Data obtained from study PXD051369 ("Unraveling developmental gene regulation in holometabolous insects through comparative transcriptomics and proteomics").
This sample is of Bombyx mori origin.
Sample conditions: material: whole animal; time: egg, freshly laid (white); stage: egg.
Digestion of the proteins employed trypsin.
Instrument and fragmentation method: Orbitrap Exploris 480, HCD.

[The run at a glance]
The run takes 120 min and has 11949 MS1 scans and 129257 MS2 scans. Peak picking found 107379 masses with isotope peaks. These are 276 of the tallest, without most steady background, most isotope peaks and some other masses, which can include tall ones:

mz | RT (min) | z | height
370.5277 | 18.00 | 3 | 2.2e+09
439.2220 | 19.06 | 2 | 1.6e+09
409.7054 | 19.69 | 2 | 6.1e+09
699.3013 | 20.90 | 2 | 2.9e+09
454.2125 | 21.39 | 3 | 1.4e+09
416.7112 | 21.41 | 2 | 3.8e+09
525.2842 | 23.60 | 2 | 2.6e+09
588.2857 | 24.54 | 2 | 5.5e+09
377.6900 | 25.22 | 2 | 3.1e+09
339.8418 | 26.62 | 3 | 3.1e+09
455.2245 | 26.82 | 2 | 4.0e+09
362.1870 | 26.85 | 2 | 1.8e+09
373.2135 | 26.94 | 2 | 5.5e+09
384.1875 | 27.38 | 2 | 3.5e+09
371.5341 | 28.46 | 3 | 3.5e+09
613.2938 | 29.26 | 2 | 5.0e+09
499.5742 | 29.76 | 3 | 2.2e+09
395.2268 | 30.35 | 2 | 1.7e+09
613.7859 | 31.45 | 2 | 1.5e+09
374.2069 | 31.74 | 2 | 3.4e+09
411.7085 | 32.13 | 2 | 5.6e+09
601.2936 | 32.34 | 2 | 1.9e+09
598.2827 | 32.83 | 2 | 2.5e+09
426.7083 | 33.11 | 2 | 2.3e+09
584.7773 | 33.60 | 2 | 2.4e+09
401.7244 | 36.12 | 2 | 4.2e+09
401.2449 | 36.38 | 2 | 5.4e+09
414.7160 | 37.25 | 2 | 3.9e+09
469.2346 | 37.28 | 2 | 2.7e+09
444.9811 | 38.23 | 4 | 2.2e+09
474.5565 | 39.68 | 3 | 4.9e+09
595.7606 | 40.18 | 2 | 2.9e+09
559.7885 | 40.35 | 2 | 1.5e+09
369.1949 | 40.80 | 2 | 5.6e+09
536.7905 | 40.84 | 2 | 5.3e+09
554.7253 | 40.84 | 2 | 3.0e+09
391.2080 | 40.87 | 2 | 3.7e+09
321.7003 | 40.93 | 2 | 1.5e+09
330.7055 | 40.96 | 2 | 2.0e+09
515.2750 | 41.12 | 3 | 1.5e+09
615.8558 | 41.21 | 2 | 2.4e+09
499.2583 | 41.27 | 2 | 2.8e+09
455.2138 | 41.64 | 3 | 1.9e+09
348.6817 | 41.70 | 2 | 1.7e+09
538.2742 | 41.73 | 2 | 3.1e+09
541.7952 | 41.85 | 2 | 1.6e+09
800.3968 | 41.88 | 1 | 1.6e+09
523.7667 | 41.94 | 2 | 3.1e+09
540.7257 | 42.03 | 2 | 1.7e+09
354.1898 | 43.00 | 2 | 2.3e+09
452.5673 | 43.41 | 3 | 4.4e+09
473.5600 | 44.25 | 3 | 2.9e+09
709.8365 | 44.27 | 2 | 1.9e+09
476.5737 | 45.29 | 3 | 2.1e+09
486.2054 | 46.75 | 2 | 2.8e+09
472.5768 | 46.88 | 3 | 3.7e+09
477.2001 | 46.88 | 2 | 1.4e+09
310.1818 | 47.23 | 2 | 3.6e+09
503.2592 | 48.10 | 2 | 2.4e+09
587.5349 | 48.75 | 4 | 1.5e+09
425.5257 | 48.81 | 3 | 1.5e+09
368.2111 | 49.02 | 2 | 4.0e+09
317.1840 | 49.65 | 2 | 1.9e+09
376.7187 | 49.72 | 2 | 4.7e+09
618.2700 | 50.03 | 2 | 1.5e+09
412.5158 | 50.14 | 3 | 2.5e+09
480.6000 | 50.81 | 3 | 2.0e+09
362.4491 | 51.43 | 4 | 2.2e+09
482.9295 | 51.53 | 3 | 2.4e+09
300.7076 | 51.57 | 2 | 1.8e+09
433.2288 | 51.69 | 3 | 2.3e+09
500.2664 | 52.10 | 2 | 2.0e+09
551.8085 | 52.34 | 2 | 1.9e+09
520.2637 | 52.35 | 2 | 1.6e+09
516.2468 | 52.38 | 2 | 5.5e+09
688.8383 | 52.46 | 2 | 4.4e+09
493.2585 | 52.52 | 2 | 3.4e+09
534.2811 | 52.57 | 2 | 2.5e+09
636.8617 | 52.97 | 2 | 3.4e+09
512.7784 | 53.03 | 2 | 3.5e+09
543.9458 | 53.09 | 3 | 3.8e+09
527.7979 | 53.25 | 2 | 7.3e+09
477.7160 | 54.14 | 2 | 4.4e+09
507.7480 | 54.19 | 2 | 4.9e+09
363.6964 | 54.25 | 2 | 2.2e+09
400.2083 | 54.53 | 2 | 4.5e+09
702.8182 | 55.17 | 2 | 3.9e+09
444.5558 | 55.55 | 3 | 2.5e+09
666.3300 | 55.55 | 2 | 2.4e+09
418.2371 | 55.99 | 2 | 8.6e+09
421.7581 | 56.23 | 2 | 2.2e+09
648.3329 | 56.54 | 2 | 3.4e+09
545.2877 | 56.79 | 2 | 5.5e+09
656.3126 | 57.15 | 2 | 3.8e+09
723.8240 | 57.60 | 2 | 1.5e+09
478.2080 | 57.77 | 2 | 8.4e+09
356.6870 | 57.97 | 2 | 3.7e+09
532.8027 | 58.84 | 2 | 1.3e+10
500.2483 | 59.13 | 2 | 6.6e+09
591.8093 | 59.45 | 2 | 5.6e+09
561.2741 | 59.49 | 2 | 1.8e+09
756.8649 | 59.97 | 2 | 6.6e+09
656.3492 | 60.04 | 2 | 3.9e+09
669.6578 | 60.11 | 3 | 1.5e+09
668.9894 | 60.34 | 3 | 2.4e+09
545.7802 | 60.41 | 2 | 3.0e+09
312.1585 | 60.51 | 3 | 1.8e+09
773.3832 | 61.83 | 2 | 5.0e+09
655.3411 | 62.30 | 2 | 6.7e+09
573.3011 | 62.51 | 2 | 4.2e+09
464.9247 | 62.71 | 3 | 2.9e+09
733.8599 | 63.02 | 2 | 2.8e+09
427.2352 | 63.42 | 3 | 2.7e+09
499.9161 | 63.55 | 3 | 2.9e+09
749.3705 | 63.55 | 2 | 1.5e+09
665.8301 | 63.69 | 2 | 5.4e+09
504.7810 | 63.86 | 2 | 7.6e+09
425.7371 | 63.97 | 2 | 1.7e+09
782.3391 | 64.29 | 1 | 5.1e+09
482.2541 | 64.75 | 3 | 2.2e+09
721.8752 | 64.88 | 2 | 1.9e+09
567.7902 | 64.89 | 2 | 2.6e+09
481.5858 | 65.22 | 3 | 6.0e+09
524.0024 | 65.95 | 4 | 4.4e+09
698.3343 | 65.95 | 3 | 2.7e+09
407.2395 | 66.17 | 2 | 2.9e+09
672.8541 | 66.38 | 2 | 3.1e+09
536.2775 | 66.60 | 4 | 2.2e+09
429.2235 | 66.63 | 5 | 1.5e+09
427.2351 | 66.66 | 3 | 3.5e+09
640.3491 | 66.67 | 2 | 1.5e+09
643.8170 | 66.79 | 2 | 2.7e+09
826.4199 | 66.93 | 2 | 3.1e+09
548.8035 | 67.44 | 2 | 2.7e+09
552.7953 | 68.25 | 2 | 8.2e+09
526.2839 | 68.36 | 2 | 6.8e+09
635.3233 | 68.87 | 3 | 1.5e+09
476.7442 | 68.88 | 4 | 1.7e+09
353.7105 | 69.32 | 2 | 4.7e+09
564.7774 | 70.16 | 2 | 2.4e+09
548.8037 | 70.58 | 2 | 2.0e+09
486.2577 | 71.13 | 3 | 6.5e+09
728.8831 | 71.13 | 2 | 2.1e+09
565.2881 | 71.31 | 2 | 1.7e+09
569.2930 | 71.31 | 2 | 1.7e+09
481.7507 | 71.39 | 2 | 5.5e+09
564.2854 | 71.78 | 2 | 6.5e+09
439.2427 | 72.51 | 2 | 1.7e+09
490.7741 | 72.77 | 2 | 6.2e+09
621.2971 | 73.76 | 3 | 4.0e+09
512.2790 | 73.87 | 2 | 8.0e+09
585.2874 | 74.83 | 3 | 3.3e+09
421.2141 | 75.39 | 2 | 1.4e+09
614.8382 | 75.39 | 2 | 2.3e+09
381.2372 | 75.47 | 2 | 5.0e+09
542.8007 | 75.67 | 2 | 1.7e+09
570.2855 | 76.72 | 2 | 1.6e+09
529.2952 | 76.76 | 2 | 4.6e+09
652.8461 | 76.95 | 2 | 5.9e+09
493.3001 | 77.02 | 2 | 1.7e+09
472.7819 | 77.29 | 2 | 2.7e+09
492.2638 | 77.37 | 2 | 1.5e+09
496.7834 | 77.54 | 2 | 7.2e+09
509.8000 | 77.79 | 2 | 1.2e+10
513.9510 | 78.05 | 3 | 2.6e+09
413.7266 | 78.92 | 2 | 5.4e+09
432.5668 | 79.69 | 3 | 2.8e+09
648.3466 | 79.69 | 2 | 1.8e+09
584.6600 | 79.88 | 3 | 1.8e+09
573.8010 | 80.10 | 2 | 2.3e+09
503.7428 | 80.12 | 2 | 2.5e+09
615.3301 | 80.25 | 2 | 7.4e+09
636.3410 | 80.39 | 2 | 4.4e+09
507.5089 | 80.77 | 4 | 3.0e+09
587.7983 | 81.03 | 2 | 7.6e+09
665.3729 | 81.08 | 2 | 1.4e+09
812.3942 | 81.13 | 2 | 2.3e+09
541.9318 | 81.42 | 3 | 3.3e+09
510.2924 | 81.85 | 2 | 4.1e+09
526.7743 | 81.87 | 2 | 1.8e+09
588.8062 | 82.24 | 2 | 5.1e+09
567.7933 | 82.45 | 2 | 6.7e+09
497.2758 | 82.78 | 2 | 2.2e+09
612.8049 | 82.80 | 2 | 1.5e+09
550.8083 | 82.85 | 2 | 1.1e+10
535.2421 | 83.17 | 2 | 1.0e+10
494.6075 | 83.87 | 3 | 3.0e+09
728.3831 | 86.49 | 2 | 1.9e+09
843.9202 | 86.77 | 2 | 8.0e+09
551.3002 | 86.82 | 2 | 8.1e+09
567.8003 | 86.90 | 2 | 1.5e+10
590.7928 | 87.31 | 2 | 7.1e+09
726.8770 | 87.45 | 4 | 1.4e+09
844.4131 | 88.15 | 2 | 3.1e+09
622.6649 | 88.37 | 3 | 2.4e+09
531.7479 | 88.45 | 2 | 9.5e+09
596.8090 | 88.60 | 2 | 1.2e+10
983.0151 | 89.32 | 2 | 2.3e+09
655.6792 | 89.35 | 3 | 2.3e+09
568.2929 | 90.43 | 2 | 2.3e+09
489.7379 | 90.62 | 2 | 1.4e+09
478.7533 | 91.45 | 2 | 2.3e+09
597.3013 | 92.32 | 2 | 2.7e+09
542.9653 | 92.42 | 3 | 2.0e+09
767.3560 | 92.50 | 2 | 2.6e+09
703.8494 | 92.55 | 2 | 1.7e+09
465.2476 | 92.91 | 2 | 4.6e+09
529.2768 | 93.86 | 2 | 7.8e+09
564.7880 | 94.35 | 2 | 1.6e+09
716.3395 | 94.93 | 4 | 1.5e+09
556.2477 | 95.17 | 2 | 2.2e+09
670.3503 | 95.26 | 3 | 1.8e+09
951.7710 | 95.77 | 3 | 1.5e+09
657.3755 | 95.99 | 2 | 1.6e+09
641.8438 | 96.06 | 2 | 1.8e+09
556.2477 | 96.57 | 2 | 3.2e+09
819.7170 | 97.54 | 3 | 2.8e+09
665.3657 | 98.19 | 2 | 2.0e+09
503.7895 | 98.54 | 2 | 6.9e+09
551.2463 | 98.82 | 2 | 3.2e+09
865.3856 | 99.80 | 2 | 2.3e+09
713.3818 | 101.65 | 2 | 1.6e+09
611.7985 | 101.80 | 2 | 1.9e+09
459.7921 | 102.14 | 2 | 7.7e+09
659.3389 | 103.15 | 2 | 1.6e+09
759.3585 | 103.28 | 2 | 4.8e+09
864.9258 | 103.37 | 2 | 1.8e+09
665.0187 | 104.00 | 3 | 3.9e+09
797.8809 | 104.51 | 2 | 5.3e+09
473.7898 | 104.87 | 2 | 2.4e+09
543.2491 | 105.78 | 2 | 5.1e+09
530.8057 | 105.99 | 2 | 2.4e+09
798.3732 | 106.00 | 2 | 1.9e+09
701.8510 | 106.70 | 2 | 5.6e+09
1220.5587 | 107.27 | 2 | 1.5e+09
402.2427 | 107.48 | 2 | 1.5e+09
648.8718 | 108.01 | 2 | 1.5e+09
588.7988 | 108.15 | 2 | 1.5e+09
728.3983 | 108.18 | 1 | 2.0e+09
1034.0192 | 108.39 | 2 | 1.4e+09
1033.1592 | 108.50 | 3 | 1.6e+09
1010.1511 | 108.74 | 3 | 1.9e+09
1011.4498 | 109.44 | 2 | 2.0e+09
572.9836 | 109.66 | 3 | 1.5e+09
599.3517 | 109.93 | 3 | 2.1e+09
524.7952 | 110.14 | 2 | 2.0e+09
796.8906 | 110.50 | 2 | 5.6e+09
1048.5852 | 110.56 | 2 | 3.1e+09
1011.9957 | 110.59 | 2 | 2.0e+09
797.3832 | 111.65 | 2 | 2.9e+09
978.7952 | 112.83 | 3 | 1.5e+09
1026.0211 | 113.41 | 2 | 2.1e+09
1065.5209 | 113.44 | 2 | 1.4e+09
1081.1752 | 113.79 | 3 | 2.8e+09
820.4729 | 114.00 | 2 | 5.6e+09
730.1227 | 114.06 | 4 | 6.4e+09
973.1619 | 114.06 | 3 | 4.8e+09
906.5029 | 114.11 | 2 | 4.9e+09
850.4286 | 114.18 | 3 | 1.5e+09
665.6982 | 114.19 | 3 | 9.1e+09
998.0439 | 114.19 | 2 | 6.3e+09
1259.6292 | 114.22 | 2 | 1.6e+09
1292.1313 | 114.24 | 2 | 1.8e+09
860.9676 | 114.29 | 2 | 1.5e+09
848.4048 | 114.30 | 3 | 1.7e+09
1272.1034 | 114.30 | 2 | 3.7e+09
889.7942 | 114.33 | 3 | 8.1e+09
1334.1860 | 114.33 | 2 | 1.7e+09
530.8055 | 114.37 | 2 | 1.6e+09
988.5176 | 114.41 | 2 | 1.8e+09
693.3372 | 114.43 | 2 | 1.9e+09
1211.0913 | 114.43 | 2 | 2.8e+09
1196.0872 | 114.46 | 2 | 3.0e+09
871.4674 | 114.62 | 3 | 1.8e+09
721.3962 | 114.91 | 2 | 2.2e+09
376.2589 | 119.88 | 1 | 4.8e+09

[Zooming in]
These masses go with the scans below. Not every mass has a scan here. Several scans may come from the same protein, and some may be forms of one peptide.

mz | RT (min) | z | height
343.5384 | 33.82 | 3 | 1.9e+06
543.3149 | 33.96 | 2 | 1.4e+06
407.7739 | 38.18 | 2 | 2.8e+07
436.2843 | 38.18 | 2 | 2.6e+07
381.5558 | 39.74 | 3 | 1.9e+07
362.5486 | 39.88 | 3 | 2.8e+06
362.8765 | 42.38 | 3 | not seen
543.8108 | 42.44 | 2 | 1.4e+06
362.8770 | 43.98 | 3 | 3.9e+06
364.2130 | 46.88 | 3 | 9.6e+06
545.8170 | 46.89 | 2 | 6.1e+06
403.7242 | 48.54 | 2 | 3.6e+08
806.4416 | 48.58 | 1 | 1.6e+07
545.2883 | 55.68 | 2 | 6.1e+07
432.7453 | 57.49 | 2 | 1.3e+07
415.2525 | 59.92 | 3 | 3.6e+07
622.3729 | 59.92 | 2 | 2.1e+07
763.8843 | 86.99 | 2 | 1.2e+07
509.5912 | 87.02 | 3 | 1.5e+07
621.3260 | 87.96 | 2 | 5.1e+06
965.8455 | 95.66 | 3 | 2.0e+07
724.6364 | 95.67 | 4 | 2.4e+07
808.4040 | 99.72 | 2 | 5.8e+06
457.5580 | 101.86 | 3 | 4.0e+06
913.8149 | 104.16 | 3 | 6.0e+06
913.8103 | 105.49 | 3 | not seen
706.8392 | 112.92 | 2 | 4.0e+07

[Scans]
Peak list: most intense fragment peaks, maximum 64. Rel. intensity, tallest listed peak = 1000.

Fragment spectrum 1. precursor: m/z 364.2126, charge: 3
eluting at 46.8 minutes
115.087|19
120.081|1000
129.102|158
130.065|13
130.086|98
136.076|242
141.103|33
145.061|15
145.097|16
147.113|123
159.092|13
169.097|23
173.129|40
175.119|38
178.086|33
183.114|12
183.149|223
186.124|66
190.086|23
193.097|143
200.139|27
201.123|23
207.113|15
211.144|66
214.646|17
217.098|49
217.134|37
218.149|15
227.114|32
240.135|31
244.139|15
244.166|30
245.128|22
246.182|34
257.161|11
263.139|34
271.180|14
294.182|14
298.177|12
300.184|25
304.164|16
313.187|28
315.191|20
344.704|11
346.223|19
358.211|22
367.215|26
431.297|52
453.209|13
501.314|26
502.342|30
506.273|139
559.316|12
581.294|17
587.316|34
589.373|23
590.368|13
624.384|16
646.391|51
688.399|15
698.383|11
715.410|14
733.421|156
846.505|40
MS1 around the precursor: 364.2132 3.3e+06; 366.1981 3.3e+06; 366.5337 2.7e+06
Fragment matches: 147.113 [y1 +K], 246.182 [y2 +V], 431.297 [y3 +K(cam)], 502.342 [y4 +A], 589.373 [y5 +S], 646.391 [y6 +G], 733.421 [y7 +S], 367.215 [y7(2+)], 846.505 [y8 +L], 315.191 [y9(3+) +P], 245.128 [b2 +FP], 358.211 [b3 +L], 129.102 [y1-18], 130.086 [y1-17], 715.410 [y7-18], 217.134 [a2], 145.061 [int SG], 173.129 [int LS-28], 183.114 [int LS-18], 183.149 [int PL-28], 201.123 [int LS], 211.144 [int PL], 257.161 [int AK(cam)], 298.177 [int PLS], 120.081 [immonium F]
ID: FPLSGSAK(cam)VK (confidence 90%)

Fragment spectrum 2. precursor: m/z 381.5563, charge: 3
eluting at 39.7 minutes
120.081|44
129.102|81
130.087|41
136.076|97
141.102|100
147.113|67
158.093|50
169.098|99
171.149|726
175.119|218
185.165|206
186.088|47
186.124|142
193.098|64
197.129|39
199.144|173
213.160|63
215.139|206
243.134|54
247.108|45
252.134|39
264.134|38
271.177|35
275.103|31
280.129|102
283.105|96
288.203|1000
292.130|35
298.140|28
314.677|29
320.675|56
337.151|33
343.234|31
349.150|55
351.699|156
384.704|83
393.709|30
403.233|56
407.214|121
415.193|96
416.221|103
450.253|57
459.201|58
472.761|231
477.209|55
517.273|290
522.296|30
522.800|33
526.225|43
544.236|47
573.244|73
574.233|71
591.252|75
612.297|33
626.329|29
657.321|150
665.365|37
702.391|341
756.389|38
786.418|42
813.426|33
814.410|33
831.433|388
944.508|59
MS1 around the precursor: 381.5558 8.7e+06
Fragment matches: 175.119 [y1 +R], 288.203 [y2 +L], 403.233 [y3 +D], 517.273 [y4 +N], 702.391 [y5 +K(cam)], 351.699 [y5(2+)], 831.433 [y6 +E], 416.221 [y6(2+)], 944.508 [y7 +L], 472.761 [y7(2+)], 522.296 [y8(2+) +V], 199.144 [b2 +VV], 158.093 [y1-17], 271.177 [y2-17], 813.426 [y6-18], 814.410 [y6-17], 407.214 [y6-18(2+)], 171.149 [a2], 185.165 [int VL-28], 213.160 [int VL], 215.139 [int LE-28], 243.134 [int LE], 415.193 [int K(cam)ND], 544.236 [int EK(cam)ND], 522.800 [y8(2+) iso1]
ID: VVLEK(cam)NDLR (confidence 90%)

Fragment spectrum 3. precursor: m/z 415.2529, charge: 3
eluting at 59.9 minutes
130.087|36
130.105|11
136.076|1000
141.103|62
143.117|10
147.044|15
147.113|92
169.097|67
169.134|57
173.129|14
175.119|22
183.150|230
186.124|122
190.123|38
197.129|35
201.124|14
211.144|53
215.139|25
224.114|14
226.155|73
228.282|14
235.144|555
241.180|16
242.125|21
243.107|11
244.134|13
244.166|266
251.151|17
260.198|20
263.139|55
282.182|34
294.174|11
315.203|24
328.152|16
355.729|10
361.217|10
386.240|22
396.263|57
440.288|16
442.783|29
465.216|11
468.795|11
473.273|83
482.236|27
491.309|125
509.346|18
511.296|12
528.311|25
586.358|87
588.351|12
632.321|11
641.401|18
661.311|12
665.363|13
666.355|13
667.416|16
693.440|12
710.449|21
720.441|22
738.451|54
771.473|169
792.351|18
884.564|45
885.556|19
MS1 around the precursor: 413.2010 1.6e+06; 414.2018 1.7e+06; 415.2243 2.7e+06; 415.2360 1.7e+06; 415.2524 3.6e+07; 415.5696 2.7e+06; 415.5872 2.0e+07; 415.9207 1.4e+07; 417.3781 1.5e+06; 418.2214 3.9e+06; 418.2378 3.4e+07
Fragment matches: 147.113 [y1 +K], 244.166 [y2 +P], 315.203 [y3 +A], 586.358 [y6 +IGT], 884.564 [y8 +IK(cam)], 442.783 [y8(2+)], 491.309 [y9(2+) +P], 263.139 [b2 +YV], 473.273 [b4 +PI], 771.473 [b6 +K(cam)I], 386.240 [b6(2+)], 130.087 [y1-17], 226.155 [y2-18], 235.144 [a2], 141.103 [int AP-28], 169.097 [int AP], 169.134 [int VP-28], 183.150 [int PI-28], 197.129 [int VP], 211.144 [int PI], 396.263 [int PIK(cam)], 509.346 [int PIK(cam)I], 667.416 [int PIK(cam)IGT], 136.076 [immonium Y]
ID: YVPIK(cam)IGTAPK (confidence 75%) or none of these (confidence 25%)

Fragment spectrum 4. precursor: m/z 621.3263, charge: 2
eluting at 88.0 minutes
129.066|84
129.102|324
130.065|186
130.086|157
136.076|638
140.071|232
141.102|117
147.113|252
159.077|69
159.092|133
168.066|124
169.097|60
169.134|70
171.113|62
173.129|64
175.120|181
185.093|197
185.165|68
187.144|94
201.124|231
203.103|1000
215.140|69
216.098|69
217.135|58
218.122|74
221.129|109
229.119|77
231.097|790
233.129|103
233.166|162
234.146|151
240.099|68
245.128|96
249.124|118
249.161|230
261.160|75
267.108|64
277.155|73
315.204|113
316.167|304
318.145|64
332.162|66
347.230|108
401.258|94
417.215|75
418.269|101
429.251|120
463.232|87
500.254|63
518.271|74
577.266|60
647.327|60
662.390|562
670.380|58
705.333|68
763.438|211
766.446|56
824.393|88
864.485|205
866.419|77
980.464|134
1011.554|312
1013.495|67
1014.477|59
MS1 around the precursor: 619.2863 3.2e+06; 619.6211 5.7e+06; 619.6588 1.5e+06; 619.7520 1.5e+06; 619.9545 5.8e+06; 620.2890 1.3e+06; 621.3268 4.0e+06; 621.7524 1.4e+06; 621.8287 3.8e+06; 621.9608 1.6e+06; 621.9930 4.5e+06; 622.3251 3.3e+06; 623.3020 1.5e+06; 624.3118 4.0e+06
Fragment matches: 147.113 [y1 +K], 234.146 [y2 +S], 347.230 [y3 +I], 418.269 [y4 +A], 662.390 [y6 +PF], 763.438 [y7 +T], 864.485 [y8 +T], 1011.554 [y9 +F], 231.097 [b2 +TE], 824.393 [b7], 129.102 [y1-18], 130.086 [y1-17], 203.103 [a2], 316.167 [int PFA], 417.215 [int TPFA], 429.251 [int PFAI]
ID: TEFTTPFAISK (confidence 99%)

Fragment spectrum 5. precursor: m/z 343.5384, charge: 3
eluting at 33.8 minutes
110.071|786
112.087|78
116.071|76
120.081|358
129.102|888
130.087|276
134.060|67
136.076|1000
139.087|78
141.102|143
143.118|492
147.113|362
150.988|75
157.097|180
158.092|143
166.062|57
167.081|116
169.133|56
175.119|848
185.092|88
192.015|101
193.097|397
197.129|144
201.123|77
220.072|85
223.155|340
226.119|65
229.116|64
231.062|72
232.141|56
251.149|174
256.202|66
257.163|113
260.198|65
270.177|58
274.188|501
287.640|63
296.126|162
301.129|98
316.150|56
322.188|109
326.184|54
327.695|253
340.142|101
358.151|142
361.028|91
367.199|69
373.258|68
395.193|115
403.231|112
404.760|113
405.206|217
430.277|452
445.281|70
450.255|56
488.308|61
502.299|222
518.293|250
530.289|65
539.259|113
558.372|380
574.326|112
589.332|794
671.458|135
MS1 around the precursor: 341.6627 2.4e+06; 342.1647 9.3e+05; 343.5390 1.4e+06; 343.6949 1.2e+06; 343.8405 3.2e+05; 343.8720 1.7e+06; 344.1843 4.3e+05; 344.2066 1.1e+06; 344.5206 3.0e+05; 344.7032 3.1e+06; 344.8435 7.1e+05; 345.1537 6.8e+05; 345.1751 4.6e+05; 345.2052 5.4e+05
Fragment matches: 175.119 [y1 +R], 274.188 [y2 +V], 373.258 [y3 +V], 430.277 [y4 +G], 558.372 [y5 +K], 671.458 [y6 +I], 404.760 [y7(2+) +H], 270.177 [y7(3+)], 358.151 [b3 +GYH], 158.092 [y1-17], 257.163 [y2-17], 340.142 [b3-18], 193.097 [a2], 110.071 [immonium H], 112.087 [immonium R-17], 136.076 [immonium Y]
ID: GYHIKGVVR (confidence 99%)

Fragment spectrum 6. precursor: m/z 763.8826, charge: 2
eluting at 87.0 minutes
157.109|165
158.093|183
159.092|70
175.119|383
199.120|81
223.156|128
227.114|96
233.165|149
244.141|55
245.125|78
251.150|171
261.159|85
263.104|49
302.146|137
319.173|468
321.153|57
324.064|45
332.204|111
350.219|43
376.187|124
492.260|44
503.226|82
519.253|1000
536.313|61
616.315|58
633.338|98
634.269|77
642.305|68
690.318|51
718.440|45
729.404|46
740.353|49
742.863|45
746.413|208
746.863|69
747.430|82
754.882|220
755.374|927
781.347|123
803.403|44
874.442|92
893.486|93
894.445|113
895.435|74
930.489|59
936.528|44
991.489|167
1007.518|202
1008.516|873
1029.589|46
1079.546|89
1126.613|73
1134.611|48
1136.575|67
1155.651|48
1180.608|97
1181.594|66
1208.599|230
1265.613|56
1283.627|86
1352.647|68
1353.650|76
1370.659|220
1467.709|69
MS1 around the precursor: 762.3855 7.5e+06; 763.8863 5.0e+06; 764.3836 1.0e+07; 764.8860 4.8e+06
Fragment matches: 175.119 [y1 +R], 319.173 [y3 +GS], 519.253 [y5 +AE], 781.347 [y7 +FD], 1007.518 [y9 +LL], 1283.627 [y11 +FE], 1370.659 [y12 +S], 244.141 [b2 +RS], 633.338 [b5 +FEL], 746.413 [b6 +L], 893.486 [b7 +F], 1008.516 [b8 +D], 1079.546 [b9 +A], 1208.599 [b10 +E], 1265.613 [b11 +G], 1352.647 [b12 +S], 157.109 [y1-18], 158.093 [y1-17], 245.125 [y2-17], 302.146 [y3-17], 1353.650 [y12-17], 227.114 [b2-17], 503.226 [b4-17], 616.315 [b5-17], 991.489 [b8-17], 1180.608 [a10], 754.882 [parent-18(2+)], 755.374 [parent-17(2+)], 233.165 [int LF-28], 261.159 [int LF], 263.104 [int FD], 376.187 [int LFD]
ID: RSFELLFDAEGSR (confidence 99%)

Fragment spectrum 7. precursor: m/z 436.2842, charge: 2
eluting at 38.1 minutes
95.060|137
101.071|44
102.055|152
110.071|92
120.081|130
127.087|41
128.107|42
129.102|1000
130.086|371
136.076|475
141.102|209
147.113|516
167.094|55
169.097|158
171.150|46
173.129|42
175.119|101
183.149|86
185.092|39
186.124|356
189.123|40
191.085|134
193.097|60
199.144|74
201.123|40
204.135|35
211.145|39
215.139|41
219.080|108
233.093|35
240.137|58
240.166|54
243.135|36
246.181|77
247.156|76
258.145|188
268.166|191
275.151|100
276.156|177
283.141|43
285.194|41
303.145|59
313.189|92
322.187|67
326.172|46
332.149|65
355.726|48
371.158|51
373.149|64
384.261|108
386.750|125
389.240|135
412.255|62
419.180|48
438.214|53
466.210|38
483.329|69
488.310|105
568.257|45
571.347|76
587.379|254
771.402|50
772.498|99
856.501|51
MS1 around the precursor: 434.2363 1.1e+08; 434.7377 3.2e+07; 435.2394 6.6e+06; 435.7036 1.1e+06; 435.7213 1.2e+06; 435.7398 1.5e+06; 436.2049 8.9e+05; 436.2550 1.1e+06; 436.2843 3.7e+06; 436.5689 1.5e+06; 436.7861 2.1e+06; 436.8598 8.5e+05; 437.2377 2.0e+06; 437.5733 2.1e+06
Fragment matches: no assignments
ID: not identified

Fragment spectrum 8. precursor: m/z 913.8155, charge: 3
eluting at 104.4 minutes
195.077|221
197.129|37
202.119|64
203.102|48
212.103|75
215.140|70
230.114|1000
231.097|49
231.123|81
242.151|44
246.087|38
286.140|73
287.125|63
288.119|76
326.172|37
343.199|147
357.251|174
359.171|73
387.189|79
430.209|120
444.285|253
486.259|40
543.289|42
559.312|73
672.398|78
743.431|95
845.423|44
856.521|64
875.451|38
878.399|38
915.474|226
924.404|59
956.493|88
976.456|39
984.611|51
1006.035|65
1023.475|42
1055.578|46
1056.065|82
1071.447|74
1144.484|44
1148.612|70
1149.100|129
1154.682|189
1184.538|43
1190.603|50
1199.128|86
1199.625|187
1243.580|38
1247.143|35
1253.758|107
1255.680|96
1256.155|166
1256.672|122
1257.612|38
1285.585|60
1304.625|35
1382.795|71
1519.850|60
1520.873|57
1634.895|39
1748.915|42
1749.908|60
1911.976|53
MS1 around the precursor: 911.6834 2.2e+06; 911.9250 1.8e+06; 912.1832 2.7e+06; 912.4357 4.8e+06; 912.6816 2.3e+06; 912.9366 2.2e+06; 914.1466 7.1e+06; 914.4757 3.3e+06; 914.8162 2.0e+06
Fragment matches: 357.251 [y3 +PIK], 444.285 [y4 +S], 559.312 [y5 +D], 672.398 [y6 +L], 743.431 [y7 +A], 856.521 [y8 +I], 1154.682 [y11 +GLQ], 1253.758 [y12 +V], 1382.795 [y13 +E], 1519.850 [y14 +H], 1634.895 [y15 +D], 1748.915 [y16 +N], 1911.976 [y17 +Y], 956.493 [y17(2+)], 1006.035 [y18(2+) +V], 1055.578 [y19(2+) +V], 1148.612 [y21(2+) +GE], 1199.128 [y22(2+) +T], 1255.680 [y23(2+) +L], 230.114 [b2 +TQ], 343.199 [b3 +L], 1190.603 [y22-17(2+)], 1247.143 [y23-17(2+)], 212.103 [b2-18], 326.172 [b3-17], 202.119 [a2], 197.129 [int LT-18], 215.140 [int LT], 242.151 [int QL], 286.140 [int GEV], 288.119 [int TGE], 387.189 [int TGEV], 1199.625 [y22(2+) iso1], 1749.908 [y16 iso1]
ID: TQLTGEVVYNDHEVGLQIALDSPIK (confidence 99%)

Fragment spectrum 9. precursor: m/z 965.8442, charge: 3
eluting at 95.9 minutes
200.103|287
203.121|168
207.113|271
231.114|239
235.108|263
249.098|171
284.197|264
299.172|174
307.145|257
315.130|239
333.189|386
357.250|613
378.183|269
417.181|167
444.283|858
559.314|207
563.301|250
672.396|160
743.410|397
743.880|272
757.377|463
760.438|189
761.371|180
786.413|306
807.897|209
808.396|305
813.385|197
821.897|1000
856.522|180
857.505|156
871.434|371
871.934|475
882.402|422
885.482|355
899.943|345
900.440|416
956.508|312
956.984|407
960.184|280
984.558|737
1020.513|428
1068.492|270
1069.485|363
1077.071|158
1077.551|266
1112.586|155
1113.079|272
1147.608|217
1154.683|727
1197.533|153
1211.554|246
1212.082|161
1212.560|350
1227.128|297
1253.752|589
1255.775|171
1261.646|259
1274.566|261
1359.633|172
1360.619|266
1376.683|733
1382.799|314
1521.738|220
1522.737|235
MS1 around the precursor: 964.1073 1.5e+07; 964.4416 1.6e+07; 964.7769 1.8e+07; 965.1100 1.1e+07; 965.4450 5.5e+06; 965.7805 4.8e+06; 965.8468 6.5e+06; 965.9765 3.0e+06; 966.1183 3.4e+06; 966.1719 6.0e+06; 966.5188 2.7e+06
Against scan 8, the neutral mass is about 156.09 Da heavier. Shared peaks include scan 8's y4, y5, y6, y8, y11, y12, y13 and y17(2+).
Fragment matches: 357.250 [y3 +PIK], 444.283 [y4 +S], 559.314 [y5 +D], 672.396 [y6 +L], 856.522 [y8 +IA], 1154.683 [y11 +GLQ], 1253.752 [y12 +V], 1382.799 [y13 +E], 760.438 [y14(2+) +H], 956.508 [y17(2+) +YND], 786.413 [b7], 885.482 [b8 +V], 984.558 [b9 +V], 1147.608 [b10 +Y], 1261.646 [b11 +N], 1376.683 [b12 +D], 757.377 [b13(2+) +H], 821.897 [b14(2+) +E], 871.434 [b15(2+) +V], 899.943 [b16(2+) +G], 1020.513 [b18(2+) +LQ], 1077.071 [b19(2+) +I], 1112.586 [b20(2+) +A], 813.385 [b14-17(2+)], 960.184 [parent-17(3+)], 299.172 [int GLQ], 871.934 [b15(2+) iso1], 900.440 [b16(2+) iso1], 1113.079 [b20(2+) iso1]
ID: RTQLTGEVVYNDHEVGLQIALDSPIK (confidence 99%)

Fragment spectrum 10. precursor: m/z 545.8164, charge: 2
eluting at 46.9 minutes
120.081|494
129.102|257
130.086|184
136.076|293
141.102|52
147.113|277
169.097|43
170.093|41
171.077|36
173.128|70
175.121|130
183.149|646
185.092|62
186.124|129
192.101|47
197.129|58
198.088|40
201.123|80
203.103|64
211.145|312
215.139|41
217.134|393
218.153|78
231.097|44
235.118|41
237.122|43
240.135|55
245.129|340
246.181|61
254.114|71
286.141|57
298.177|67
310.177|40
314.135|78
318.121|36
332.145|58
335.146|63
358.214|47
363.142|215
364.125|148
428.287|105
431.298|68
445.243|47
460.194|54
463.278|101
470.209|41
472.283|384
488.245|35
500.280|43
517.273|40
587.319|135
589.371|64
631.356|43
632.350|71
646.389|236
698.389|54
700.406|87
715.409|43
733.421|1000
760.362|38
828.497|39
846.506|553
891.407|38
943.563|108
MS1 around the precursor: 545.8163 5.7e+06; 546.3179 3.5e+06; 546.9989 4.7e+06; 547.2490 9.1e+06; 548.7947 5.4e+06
The same neutral mass as scan 1, at another charge and at about the same time. The peaks in common include that scan's b3, y1, y2, y3, y5, y6, y7 and y8.
Fragment matches: 147.113 [y1 +K], 246.181 [y2 +V], 431.298 [y3 +K(cam)], 589.371 [y5 +SA], 646.389 [y6 +G], 733.421 [y7 +S], 846.506 [y8 +L], 943.563 [y9 +P], 472.283 [y9(2+)], 245.129 [b2 +FP], 358.214 [b3 +L], 445.243 [b4 +S], 129.102 [y1-18], 130.086 [y1-17], 715.409 [y7-18], 828.497 [y8-18], 463.278 [y9-18(2+)], 217.134 [a2], 173.128 [int LS-28], 183.149 [int PL-28], 201.123 [int LS], 211.145 [int PL], 298.177 [int PLS], 120.081 [immonium F]
ID: FPLSGSAK(cam)VK (confidence 90%)

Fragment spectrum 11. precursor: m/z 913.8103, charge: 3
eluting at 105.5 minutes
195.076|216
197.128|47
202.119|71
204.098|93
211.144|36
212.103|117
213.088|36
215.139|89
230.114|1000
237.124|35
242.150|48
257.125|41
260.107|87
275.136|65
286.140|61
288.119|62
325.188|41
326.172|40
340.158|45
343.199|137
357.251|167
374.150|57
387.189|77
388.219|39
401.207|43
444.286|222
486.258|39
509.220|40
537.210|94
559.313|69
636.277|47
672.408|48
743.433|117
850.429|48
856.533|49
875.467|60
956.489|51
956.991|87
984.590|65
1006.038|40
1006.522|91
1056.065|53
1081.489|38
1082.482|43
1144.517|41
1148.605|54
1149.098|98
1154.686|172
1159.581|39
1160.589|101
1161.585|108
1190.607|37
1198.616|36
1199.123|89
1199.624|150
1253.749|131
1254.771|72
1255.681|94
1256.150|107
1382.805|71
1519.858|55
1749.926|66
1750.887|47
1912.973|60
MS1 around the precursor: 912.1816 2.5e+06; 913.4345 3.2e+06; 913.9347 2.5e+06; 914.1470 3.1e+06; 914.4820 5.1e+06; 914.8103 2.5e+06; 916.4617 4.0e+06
Same precursor as scan 8. Recurring here: that scan's y12, y13, y14, y17(2+), y18(2+), y21(2+), y22(2+) and y23(2+).
Fragment matches: 357.251 [y3 +PIK], 444.286 [y4 +S], 559.313 [y5 +D], 672.408 [y6 +L], 743.433 [y7 +A], 856.533 [y8 +I], 984.590 [y9 +Q], 1154.686 [y11 +GL], 1253.749 [y12 +V], 1382.805 [y13 +E], 1519.858 [y14 +H], 956.489 [y17(2+) +YND], 1006.038 [y18(2+) +V], 1148.605 [y21(2+) +GEV], 1199.123 [y22(2+) +T], 1255.681 [y23(2+) +L], 230.114 [b2 +TQ], 343.199 [b3 +L], 1190.607 [y22-17(2+)], 212.103 [b2-18], 213.088 [b2-17], 325.188 [b3-18], 326.172 [b3-17], 202.119 [a2], 197.128 [int LT-18], 211.144 [int PI], 215.139 [int LT], 242.150 [int QL], 286.140 [int GEV], 288.119 [int TGE], 387.189 [int TGEV], 401.207 [int LTGE], 956.991 [y17(2+) iso1], 1149.098 [y21(2+) iso1], 1199.624 [y22(2+) iso1]
ID: TQLTGEVVYNDHEVGLQIALDSPIK (confidence 99%)

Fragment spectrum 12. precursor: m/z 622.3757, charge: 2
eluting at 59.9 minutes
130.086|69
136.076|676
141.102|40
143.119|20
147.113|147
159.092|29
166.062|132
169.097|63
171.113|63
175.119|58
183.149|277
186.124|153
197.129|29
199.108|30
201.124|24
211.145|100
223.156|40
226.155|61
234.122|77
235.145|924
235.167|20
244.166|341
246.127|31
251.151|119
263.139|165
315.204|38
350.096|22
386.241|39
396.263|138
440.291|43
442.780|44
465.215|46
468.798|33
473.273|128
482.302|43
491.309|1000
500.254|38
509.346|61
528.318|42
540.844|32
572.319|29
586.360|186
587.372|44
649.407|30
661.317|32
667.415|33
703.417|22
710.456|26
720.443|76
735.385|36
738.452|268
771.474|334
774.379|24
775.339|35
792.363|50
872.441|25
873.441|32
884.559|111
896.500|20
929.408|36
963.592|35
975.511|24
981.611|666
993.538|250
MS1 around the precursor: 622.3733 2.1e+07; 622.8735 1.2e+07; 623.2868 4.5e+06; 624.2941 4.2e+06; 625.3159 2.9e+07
Fragment matches: 147.113 [y1 +K], 244.166 [y2 +P], 315.204 [y3 +A], 586.360 [y6 +IGT], 884.559 [y8 +IK(cam)], 442.780 [y8(2+)], 981.611 [y9 +P], 491.309 [y9(2+)], 540.844 [y10(2+) +V], 263.139 [b2 +YV], 473.273 [b4 +PI], 771.474 [b6 +K(cam)I], 386.241 [b6(2+)], 130.086 [y1-17], 226.155 [y2-18], 963.592 [y9-18], 482.302 [y9-18(2+)], 235.145 [a2], 141.102 [int AP-28], 143.119 [int IG-28], 169.097 [int AP], 171.113 [int IG], 183.149 [int PI-28], 197.129 [int VP], 211.145 [int PI], 396.263 [int PIK(cam)], 509.346 [int PIK(cam)I], 667.415 [int PIK(cam)IGT], 136.076 [immonium Y]
ID: YVPIK(cam)IGTAPK (confidence 75%) or none of these (confidence 25%)

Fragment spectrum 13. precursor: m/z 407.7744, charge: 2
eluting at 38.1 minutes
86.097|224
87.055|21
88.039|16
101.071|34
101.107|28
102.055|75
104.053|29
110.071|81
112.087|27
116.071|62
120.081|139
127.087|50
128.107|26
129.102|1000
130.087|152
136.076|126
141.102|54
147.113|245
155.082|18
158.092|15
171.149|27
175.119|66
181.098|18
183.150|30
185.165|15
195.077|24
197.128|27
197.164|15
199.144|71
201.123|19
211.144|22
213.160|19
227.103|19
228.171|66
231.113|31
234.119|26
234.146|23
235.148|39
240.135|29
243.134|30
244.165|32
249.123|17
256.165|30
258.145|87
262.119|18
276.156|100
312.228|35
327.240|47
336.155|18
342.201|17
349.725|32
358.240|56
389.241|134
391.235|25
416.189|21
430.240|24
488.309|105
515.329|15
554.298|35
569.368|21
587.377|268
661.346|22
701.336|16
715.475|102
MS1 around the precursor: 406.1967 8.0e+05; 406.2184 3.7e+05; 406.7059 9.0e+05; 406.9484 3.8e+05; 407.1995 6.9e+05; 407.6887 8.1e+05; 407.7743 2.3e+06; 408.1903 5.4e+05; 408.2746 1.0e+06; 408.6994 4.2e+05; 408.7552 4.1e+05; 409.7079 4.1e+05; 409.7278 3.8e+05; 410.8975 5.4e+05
Fragment matches: 147.113 [y1 +K], 276.156 [y2 +E], 389.241 [y3 +L], 488.309 [y4 +V], 587.377 [y5 +V], 715.475 [y6 +K], 358.240 [y6(2+)], 228.171 [b2 +VK], 327.240 [b3 +V], 129.102 [y1-18], 130.087 [y1-17], 258.145 [y2-18], 569.368 [y5-18], 349.725 [y6-17(2+)], 211.144 [b2-17], 312.228 [int VVL], 342.201 [int VLE], 86.097 [immonium L/I], 101.107 [immonium K], 102.055 [immonium E]
ID: VKVVLEK (confidence 98%)

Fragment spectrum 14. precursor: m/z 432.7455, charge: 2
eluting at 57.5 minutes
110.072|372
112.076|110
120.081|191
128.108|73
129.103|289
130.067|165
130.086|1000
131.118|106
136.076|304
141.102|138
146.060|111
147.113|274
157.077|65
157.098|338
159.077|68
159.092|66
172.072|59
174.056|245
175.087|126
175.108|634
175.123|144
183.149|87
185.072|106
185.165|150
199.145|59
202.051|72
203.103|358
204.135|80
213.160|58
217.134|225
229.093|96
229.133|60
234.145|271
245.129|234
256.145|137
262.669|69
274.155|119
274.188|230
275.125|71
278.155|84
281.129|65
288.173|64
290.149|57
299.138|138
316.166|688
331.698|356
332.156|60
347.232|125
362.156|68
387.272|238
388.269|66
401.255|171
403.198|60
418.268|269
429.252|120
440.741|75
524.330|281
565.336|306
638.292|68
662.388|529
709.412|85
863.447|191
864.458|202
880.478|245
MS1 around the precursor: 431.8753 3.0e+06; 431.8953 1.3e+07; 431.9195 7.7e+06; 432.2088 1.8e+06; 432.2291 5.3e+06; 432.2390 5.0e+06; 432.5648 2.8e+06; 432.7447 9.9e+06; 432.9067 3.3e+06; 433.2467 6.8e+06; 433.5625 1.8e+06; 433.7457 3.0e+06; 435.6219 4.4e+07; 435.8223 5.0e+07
Relative to scan 4, this peptide measures about 377.16 Da lighter. Shared peaks include scan 4's y1, y2, y3, y4 and y6.
Fragment matches: 147.113 [y1 +K], 234.145 [y2 +S], 347.232 [y3 +I], 418.268 [y4 +A], 565.336 [y5 +F], 662.388 [y6 +P], 331.698 [y6(2+)], 203.103 [b2 +TT], 129.103 [y1-18], 130.086 [y1-17], 175.108 [a2], 316.166 [int PFA], 429.252 [int PFAI], 120.081 [immonium F]
ID: TTPFAISK (confidence 99%)

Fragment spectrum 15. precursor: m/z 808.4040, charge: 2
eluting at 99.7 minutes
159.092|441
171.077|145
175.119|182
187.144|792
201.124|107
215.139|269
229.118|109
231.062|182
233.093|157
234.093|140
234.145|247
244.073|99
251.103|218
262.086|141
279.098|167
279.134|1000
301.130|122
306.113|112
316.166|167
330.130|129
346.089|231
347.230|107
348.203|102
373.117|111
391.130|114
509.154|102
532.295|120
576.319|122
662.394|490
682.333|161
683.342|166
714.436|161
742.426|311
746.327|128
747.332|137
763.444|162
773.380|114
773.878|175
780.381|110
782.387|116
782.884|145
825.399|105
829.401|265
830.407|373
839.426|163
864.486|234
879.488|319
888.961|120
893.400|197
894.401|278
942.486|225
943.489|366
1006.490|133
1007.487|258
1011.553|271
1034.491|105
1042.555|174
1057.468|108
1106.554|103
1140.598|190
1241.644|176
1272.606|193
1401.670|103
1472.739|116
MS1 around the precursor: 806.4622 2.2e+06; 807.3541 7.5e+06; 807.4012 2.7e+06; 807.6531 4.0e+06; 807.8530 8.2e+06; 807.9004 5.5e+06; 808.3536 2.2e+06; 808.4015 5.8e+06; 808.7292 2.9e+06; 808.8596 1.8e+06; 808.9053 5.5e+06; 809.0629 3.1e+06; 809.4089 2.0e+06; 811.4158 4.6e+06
Compared with scan 4, the neutral mass is about 374.16 Da heavier. The peaks in common include scan 4's y2, y3, y6, y7, y8 and y9.
Fragment matches: 234.145 [y2 +SK], 347.230 [y3 +I], 662.394 [y6 +PFA], 763.444 [y7 +T], 864.486 [y8 +T], 1011.553 [y9 +F], 1140.598 [y10 +E], 1241.644 [y11 +T], 1401.670 [y12 +C(cam)], 215.139 [b2 +TL], 187.144 [a2], 316.166 [int PFA], 373.117 [int C(cam)TE-18], 391.130 [int C(cam)TE]
ID: TLC(cam)TEFTTPFAISK (confidence 99%)

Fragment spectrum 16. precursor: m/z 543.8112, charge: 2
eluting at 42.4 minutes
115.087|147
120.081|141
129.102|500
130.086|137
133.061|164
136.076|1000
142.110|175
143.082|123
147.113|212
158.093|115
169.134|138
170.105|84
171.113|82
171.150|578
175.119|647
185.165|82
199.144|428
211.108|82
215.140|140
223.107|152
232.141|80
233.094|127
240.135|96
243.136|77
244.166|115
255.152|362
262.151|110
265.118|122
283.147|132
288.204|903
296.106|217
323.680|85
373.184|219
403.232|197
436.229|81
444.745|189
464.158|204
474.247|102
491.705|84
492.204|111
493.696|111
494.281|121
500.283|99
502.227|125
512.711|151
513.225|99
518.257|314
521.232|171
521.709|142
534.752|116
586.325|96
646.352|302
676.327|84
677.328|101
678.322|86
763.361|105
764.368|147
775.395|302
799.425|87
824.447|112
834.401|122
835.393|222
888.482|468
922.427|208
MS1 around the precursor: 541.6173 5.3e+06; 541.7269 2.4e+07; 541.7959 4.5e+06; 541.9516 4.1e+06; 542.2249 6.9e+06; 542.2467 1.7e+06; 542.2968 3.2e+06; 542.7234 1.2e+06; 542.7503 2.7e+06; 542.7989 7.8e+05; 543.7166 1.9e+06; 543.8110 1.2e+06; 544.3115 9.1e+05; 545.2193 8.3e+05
Compared with scan 2, the neutral mass is about 56.04 Da lighter. Shared peaks include that scan's b2, y1, y2 and y3. Shifted by that mass, divided by the ion's charge: scan 2's y5 to 646.352, y5(2+) to 323.680, y6 to 775.395, y7 to 888.482, y7(2+) to 444.745.
Fragment matches: 175.119 [y1 +R], 288.204 [y2 +L], 403.232 [y3 +D], 518.257 [y4 +N(deam)], 646.352 [y5 +K], 323.680 [y5(2+)], 775.395 [y6 +E], 888.482 [y7 +L], 444.745 [y7(2+)], 494.281 [y8(2+) +V], 199.144 [b2 +VV], 799.425 [b7], 158.093 [y1-17], 436.229 [y7-17(2+)], 171.150 [a2]
ID: VVLEKN(deam)DLR (confidence 99%)

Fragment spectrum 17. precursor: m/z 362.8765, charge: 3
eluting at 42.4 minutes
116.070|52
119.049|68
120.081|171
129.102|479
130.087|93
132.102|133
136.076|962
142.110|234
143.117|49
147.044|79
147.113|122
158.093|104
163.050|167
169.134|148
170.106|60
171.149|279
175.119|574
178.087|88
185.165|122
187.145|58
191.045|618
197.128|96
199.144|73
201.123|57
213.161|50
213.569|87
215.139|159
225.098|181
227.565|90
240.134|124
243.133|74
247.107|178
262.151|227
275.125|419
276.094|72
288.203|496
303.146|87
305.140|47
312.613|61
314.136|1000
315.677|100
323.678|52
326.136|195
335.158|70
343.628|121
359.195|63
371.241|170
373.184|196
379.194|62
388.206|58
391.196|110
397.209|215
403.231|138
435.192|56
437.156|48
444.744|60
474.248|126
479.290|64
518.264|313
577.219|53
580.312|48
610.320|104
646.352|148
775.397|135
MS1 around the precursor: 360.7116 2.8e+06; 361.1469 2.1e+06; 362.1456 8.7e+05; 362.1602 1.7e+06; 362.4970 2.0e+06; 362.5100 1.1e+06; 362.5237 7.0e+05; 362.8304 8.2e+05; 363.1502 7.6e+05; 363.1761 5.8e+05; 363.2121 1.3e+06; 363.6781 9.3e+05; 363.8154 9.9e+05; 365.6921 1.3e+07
The same neutral mass as scan 16, in a different charge state and at about the same time. Shared peaks include scan 16's b2, y1, y2, y3, y5, y5(2+), y6 and y7(2+).
Fragment matches: 175.119 [y1 +R], 288.203 [y2 +L], 403.231 [y3 +D], 646.352 [y5 +KN(deam)], 323.678 [y5(2+)], 775.397 [y6 +E], 444.744 [y7(2+) +L], 199.144 [b2 +VV], 158.093 [y1-17], 379.194 [y6-18(2+)], 171.149 [a2]
ID: VVLEKN(deam)DLR (confidence 99%)

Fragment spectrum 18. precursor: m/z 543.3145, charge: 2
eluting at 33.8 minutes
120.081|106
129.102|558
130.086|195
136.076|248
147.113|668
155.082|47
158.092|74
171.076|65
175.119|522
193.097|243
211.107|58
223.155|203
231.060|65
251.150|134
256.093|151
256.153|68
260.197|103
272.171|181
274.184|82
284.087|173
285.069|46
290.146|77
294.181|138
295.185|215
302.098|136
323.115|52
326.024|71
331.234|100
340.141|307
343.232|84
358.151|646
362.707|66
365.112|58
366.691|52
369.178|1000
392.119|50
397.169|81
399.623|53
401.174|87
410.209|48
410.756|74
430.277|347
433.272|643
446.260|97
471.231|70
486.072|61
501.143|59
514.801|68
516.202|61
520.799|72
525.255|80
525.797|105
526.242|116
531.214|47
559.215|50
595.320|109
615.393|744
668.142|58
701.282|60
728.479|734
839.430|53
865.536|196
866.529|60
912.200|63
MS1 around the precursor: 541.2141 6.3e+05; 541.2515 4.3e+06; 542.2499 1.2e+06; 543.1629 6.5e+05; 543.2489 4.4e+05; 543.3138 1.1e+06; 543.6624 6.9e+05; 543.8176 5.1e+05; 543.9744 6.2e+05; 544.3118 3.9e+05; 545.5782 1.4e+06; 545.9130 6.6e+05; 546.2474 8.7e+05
Relative to scan 5, this peptide measures about 57.02 Da heavier. Shared peaks include scan 5's b3, y1, y2 and y4. Moved by the same mass, divided by the ion's charge: scan 5's y5 to 615.393, y6 to 728.479, y7(2+) to 433.272.
Fragment matches: 175.119 [y1 +R], 274.184 [y2 +V], 430.277 [y4 +GV], 615.393 [y5 +K(cam)], 728.479 [y6 +I], 865.536 [y7 +H], 433.272 [y7(2+)], 514.801 [y8(2+) +Y], 358.151 [b3 +GYH], 471.231 [b4 +I], 158.092 [y1-17], 340.141 [b3-18], 193.097 [a2], 223.155 [int HI-28], 251.150 [int HI], 136.076 [immonium Y]
ID: GYHIK(cam)GVVR (confidence 75%) or none of these (confidence 25%)

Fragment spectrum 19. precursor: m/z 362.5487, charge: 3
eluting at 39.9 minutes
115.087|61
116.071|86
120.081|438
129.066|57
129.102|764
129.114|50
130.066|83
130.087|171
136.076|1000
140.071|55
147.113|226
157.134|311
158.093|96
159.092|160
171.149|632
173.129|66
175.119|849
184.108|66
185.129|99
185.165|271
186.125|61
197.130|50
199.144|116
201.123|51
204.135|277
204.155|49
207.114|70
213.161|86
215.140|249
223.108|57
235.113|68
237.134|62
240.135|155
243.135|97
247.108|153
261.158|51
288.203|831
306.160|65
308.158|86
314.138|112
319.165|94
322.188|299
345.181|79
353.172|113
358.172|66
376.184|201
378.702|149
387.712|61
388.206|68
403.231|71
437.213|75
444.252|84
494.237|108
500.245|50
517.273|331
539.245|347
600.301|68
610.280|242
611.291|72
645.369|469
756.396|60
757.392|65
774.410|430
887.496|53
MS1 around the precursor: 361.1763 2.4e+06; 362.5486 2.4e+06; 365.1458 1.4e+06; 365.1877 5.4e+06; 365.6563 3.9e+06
Against scan 2, the neutral mass is about 57.02 Da lighter. The peaks in common include that scan's b2, y1, y2, y3 and y4. Moved by the same mass, divided by the ion's charge: that scan's y5 to 645.369, y6 to 774.410, y6(2+) to 387.712, y7 to 887.496, y7(2+) to 444.252.
Fragment matches: 175.119 [y1 +R], 288.203 [y2 +L], 403.231 [y3 +D], 517.273 [y4 +N], 645.369 [y5 +K], 774.410 [y6 +E], 387.712 [y6(2+)], 887.496 [y7 +L], 444.252 [y7(2+)], 199.144 [b2 +VV], 158.093 [y1-17], 500.245 [y4-17], 756.396 [y6-18], 757.392 [y6-17], 378.702 [y6-18(2+)], 171.149 [a2], 358.172 [int KND], 129.114 [immonium R]
ID: VVLEKNDLR (confidence 99%)

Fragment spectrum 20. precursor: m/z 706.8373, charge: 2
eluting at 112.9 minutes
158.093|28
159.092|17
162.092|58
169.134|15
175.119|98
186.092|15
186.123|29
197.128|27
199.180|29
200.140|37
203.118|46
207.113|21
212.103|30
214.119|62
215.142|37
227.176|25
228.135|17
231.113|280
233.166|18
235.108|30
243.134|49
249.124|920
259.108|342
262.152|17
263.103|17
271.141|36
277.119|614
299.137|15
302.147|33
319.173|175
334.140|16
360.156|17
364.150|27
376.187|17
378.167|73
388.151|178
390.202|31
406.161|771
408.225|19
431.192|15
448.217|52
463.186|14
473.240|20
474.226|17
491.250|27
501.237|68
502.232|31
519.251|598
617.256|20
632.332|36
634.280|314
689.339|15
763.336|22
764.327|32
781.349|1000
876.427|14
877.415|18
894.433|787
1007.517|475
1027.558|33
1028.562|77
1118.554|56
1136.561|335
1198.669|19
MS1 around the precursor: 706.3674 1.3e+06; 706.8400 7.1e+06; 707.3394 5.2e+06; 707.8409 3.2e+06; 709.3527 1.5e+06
Against scan 6, the neutral mass is about 114.09 Da lighter. Recurring here: that scan's y1, y3, y7 and y9. Shifted by that mass: that scan's b5 to 519.251 (b4 here), b6 to 632.332 (b5 here), b8 to 894.433 (b7 here).
Fragment matches: 175.119 [y1 +R], 262.152 [y2 +S], 319.173 [y3 +G], 448.217 [y4 +E], 634.280 [y6 +DA], 781.349 [y7 +F], 1007.517 [y9 +LL], 1136.561 [y10 +E], 277.119 [b2 +(ac)-SF], 406.161 [b3 +E], 519.251 [b4 +L], 632.332 [b5 +L], 894.433 [b7 +FD], 158.093 [y1-17], 302.147 [y3-17], 431.192 [y4-17], 617.256 [y6-17], 763.336 [y7-18], 764.327 [y7-17], 877.415 [y8-17], 1118.554 [y10-18], 259.108 [b2-18], 388.151 [b3-18], 501.237 [b4-18], 249.124 [a2], 378.167 [a3], 491.250 [a4], 199.180 [int LL-28], 227.176 [int LL], 235.108 [int FD-28], 243.134 [int EL], 263.103 [int FD], 334.140 [int FDA], 376.187 [int LFD], 390.202 [int FEL], 463.186 [int FDAE]
ID: (ac)-SFELLFDAEGSR (confidence 85%) or none of these (confidence 15%)

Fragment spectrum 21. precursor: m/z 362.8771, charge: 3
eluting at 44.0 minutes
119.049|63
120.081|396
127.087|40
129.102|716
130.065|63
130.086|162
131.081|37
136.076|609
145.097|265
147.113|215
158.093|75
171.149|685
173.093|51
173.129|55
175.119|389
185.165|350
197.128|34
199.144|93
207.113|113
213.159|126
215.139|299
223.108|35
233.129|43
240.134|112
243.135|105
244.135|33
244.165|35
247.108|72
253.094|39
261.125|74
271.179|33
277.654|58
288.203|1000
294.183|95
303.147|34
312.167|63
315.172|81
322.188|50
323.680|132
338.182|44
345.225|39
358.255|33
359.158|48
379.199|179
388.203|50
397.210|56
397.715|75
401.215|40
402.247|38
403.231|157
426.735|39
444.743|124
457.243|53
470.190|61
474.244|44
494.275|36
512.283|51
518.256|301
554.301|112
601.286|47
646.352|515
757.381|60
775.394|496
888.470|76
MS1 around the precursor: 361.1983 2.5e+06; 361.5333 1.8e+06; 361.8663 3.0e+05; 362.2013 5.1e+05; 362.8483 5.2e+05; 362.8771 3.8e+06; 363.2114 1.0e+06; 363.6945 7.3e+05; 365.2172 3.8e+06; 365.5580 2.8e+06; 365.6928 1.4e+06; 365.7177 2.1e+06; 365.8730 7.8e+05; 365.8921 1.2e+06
Same neutral mass as scan 16, in a different charge state, but 2 min later. Recurring here: that scan's y2, y3, y4, y5, y5(2+), y6, y7(2+) and y8(2+).
Fragment matches: 175.119 [y1 +R], 288.203 [y2 +L], 403.231 [y3 +D], 518.256 [y4 +N(deam)], 646.352 [y5 +K], 323.680 [y5(2+)], 775.394 [y6 +E], 388.203 [y6(2+)], 444.743 [y7(2+) +L], 494.275 [y8(2+) +V], 199.144 [b2 +VV], 158.093 [y1-17], 271.179 [y2-17], 757.381 [y6-18], 379.199 [y6-18(2+)], 171.149 [a2], 185.165 [int VL-28], 213.159 [int VL], 215.139 [int LE-28], 243.135 [int LE], 359.158 [int KN(deam)D]
ID: VVLEKN(deam)DLR (confidence 99%)

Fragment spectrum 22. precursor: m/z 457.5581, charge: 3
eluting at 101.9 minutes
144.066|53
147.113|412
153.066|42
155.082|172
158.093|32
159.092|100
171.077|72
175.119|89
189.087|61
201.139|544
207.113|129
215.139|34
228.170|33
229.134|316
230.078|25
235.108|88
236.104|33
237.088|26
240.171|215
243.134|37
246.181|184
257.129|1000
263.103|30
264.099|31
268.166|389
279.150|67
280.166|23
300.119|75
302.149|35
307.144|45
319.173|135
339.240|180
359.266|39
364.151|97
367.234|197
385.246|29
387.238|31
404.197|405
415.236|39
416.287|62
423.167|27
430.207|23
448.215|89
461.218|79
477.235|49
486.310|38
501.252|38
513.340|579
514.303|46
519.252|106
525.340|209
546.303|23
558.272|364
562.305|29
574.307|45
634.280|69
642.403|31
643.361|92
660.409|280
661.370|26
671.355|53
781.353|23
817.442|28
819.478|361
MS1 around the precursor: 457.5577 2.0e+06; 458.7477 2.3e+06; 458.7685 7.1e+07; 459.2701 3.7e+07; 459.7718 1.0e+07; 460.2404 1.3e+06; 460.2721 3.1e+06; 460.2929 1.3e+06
Compared with scan 20, the neutral mass is about 42.01 Da lighter. The peaks in common include scan 20's y1, y3, y4, y6 and y7. Moved by the same mass: that scan's b2 to 235.108, b3 to 364.151, b4 to 477.235.
Fragment matches: 175.119 [y1 +R], 319.173 [y3 +GS], 448.215 [y4 +E], 519.252 [y5 +A], 634.280 [y6 +D], 781.353 [y7 +F], 235.108 [b2 +SF], 364.151 [b3 +E], 477.235 [b4 +L], 158.093 [y1-17], 302.149 [y3-17], 430.207 [y4-18], 207.113 [a2]
ID: SFELLFDAEGSR (confidence 90%)

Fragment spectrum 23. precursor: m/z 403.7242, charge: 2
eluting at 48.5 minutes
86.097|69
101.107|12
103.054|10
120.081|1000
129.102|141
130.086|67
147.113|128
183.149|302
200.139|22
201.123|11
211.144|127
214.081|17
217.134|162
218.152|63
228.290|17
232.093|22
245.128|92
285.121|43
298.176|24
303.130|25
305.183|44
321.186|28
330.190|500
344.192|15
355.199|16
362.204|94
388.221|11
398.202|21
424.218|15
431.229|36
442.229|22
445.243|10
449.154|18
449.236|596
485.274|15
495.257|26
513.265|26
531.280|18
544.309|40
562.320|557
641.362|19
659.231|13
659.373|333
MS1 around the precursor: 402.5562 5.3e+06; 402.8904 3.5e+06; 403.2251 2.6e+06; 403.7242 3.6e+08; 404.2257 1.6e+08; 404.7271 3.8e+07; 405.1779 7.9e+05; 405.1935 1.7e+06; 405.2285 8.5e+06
Compared with scan 1, the neutral mass is about 284.18 Da lighter. Shared peaks include scan 1's b2 and y1. Shifted by that mass: scan 1's y5 to 305.183 (y3 here), y6 to 362.204 (y4 here), y7 to 449.236 (y5 here), y8 to 562.320 (y6 here).
Fragment matches: 147.113 [y1 +K], 218.152 [y2 +A], 305.183 [y3 +S], 362.204 [y4 +G], 449.236 [y5 +S], 562.320 [y6 +L], 659.373 [y7 +P], 330.190 [y7(2+)], 245.128 [b2 +FP], 445.243 [b4 +LS], 129.102 [y1-18], 130.086 [y1-17], 200.139 [y2-18], 201.123 [y2-17], 344.192 [y4-18], 431.229 [y5-18], 544.309 [y6-18], 641.362 [y7-18], 321.186 [y7-18(2+)], 217.134 [a2], 183.149 [int PL-28], 211.144 [int PL], 214.081 [int SGS-18], 232.093 [int SGS], 298.176 [int PLS], 303.130 [int SGSA], 355.199 [int PLSG], 442.229 [int PLSGS], 513.265 [int PLSGSA], 86.097 [immonium L/I], 101.107 [immonium K], 120.081 [immonium F]
ID: FPLSGSAK (confidence 99%)

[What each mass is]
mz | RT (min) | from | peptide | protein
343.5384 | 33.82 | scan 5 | GYHIKGVVR | I
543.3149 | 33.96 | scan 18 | GYHIK(cam)GVVR (uncertain) | I, if the peptide is right
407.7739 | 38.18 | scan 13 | VKVVLEK | I
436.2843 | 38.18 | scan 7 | not assigned | -
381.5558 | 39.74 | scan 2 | VVLEK(cam)NDLR | I
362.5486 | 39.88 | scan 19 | VVLEKNDLR | I
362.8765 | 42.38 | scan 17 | VVLEKN(deam)DLR | I
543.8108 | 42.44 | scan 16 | VVLEKN(deam)DLR | I
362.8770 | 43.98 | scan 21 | VVLEKN(deam)DLR | I
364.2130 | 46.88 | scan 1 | FPLSGSAK(cam)VK | I
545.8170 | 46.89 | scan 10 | FPLSGSAK(cam)VK | I
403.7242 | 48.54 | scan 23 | FPLSGSAK | I
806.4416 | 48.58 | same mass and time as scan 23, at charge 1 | FPLSGSAK | I
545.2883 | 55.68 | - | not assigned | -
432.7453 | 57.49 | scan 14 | TTPFAISK | I
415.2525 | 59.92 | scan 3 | YVPIK(cam)IGTAPK (uncertain) | I, if the peptide is right
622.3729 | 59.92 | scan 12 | YVPIK(cam)IGTAPK (uncertain) | I, if the peptide is right
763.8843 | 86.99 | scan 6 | RSFELLFDAEGSR | I
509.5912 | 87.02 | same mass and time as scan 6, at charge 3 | RSFELLFDAEGSR | I
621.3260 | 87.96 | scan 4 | TEFTTPFAISK | I
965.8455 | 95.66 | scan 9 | RTQLTGEVVYNDHEVGLQIALDSPIK | I
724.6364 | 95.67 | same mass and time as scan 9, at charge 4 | RTQLTGEVVYNDHEVGLQIALDSPIK | I
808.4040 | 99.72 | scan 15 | TLC(cam)TEFTTPFAISK | I
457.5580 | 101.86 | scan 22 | SFELLFDAEGSR | I
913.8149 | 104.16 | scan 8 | TQLTGEVVYNDHEVGLQIALDSPIK | I
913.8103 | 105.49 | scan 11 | TQLTGEVVYNDHEVGLQIALDSPIK | I
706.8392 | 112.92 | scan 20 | (ac)-SFELLFDAEGSR | I

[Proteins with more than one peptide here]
- Scans 1, 2, 4, 5, 6, 8, 9, 10, 11, 13, 14, 15, 16, 17, 19, 20, 21, 22 and 23: 12 peptides of Apolipophorin protein (I, G1UIS8). These scans cover residues 949-962, 979-1006, 1014-1026 and 1029-1054 of its 3317 residues. Scans 3, 12 and 18 may belong here too.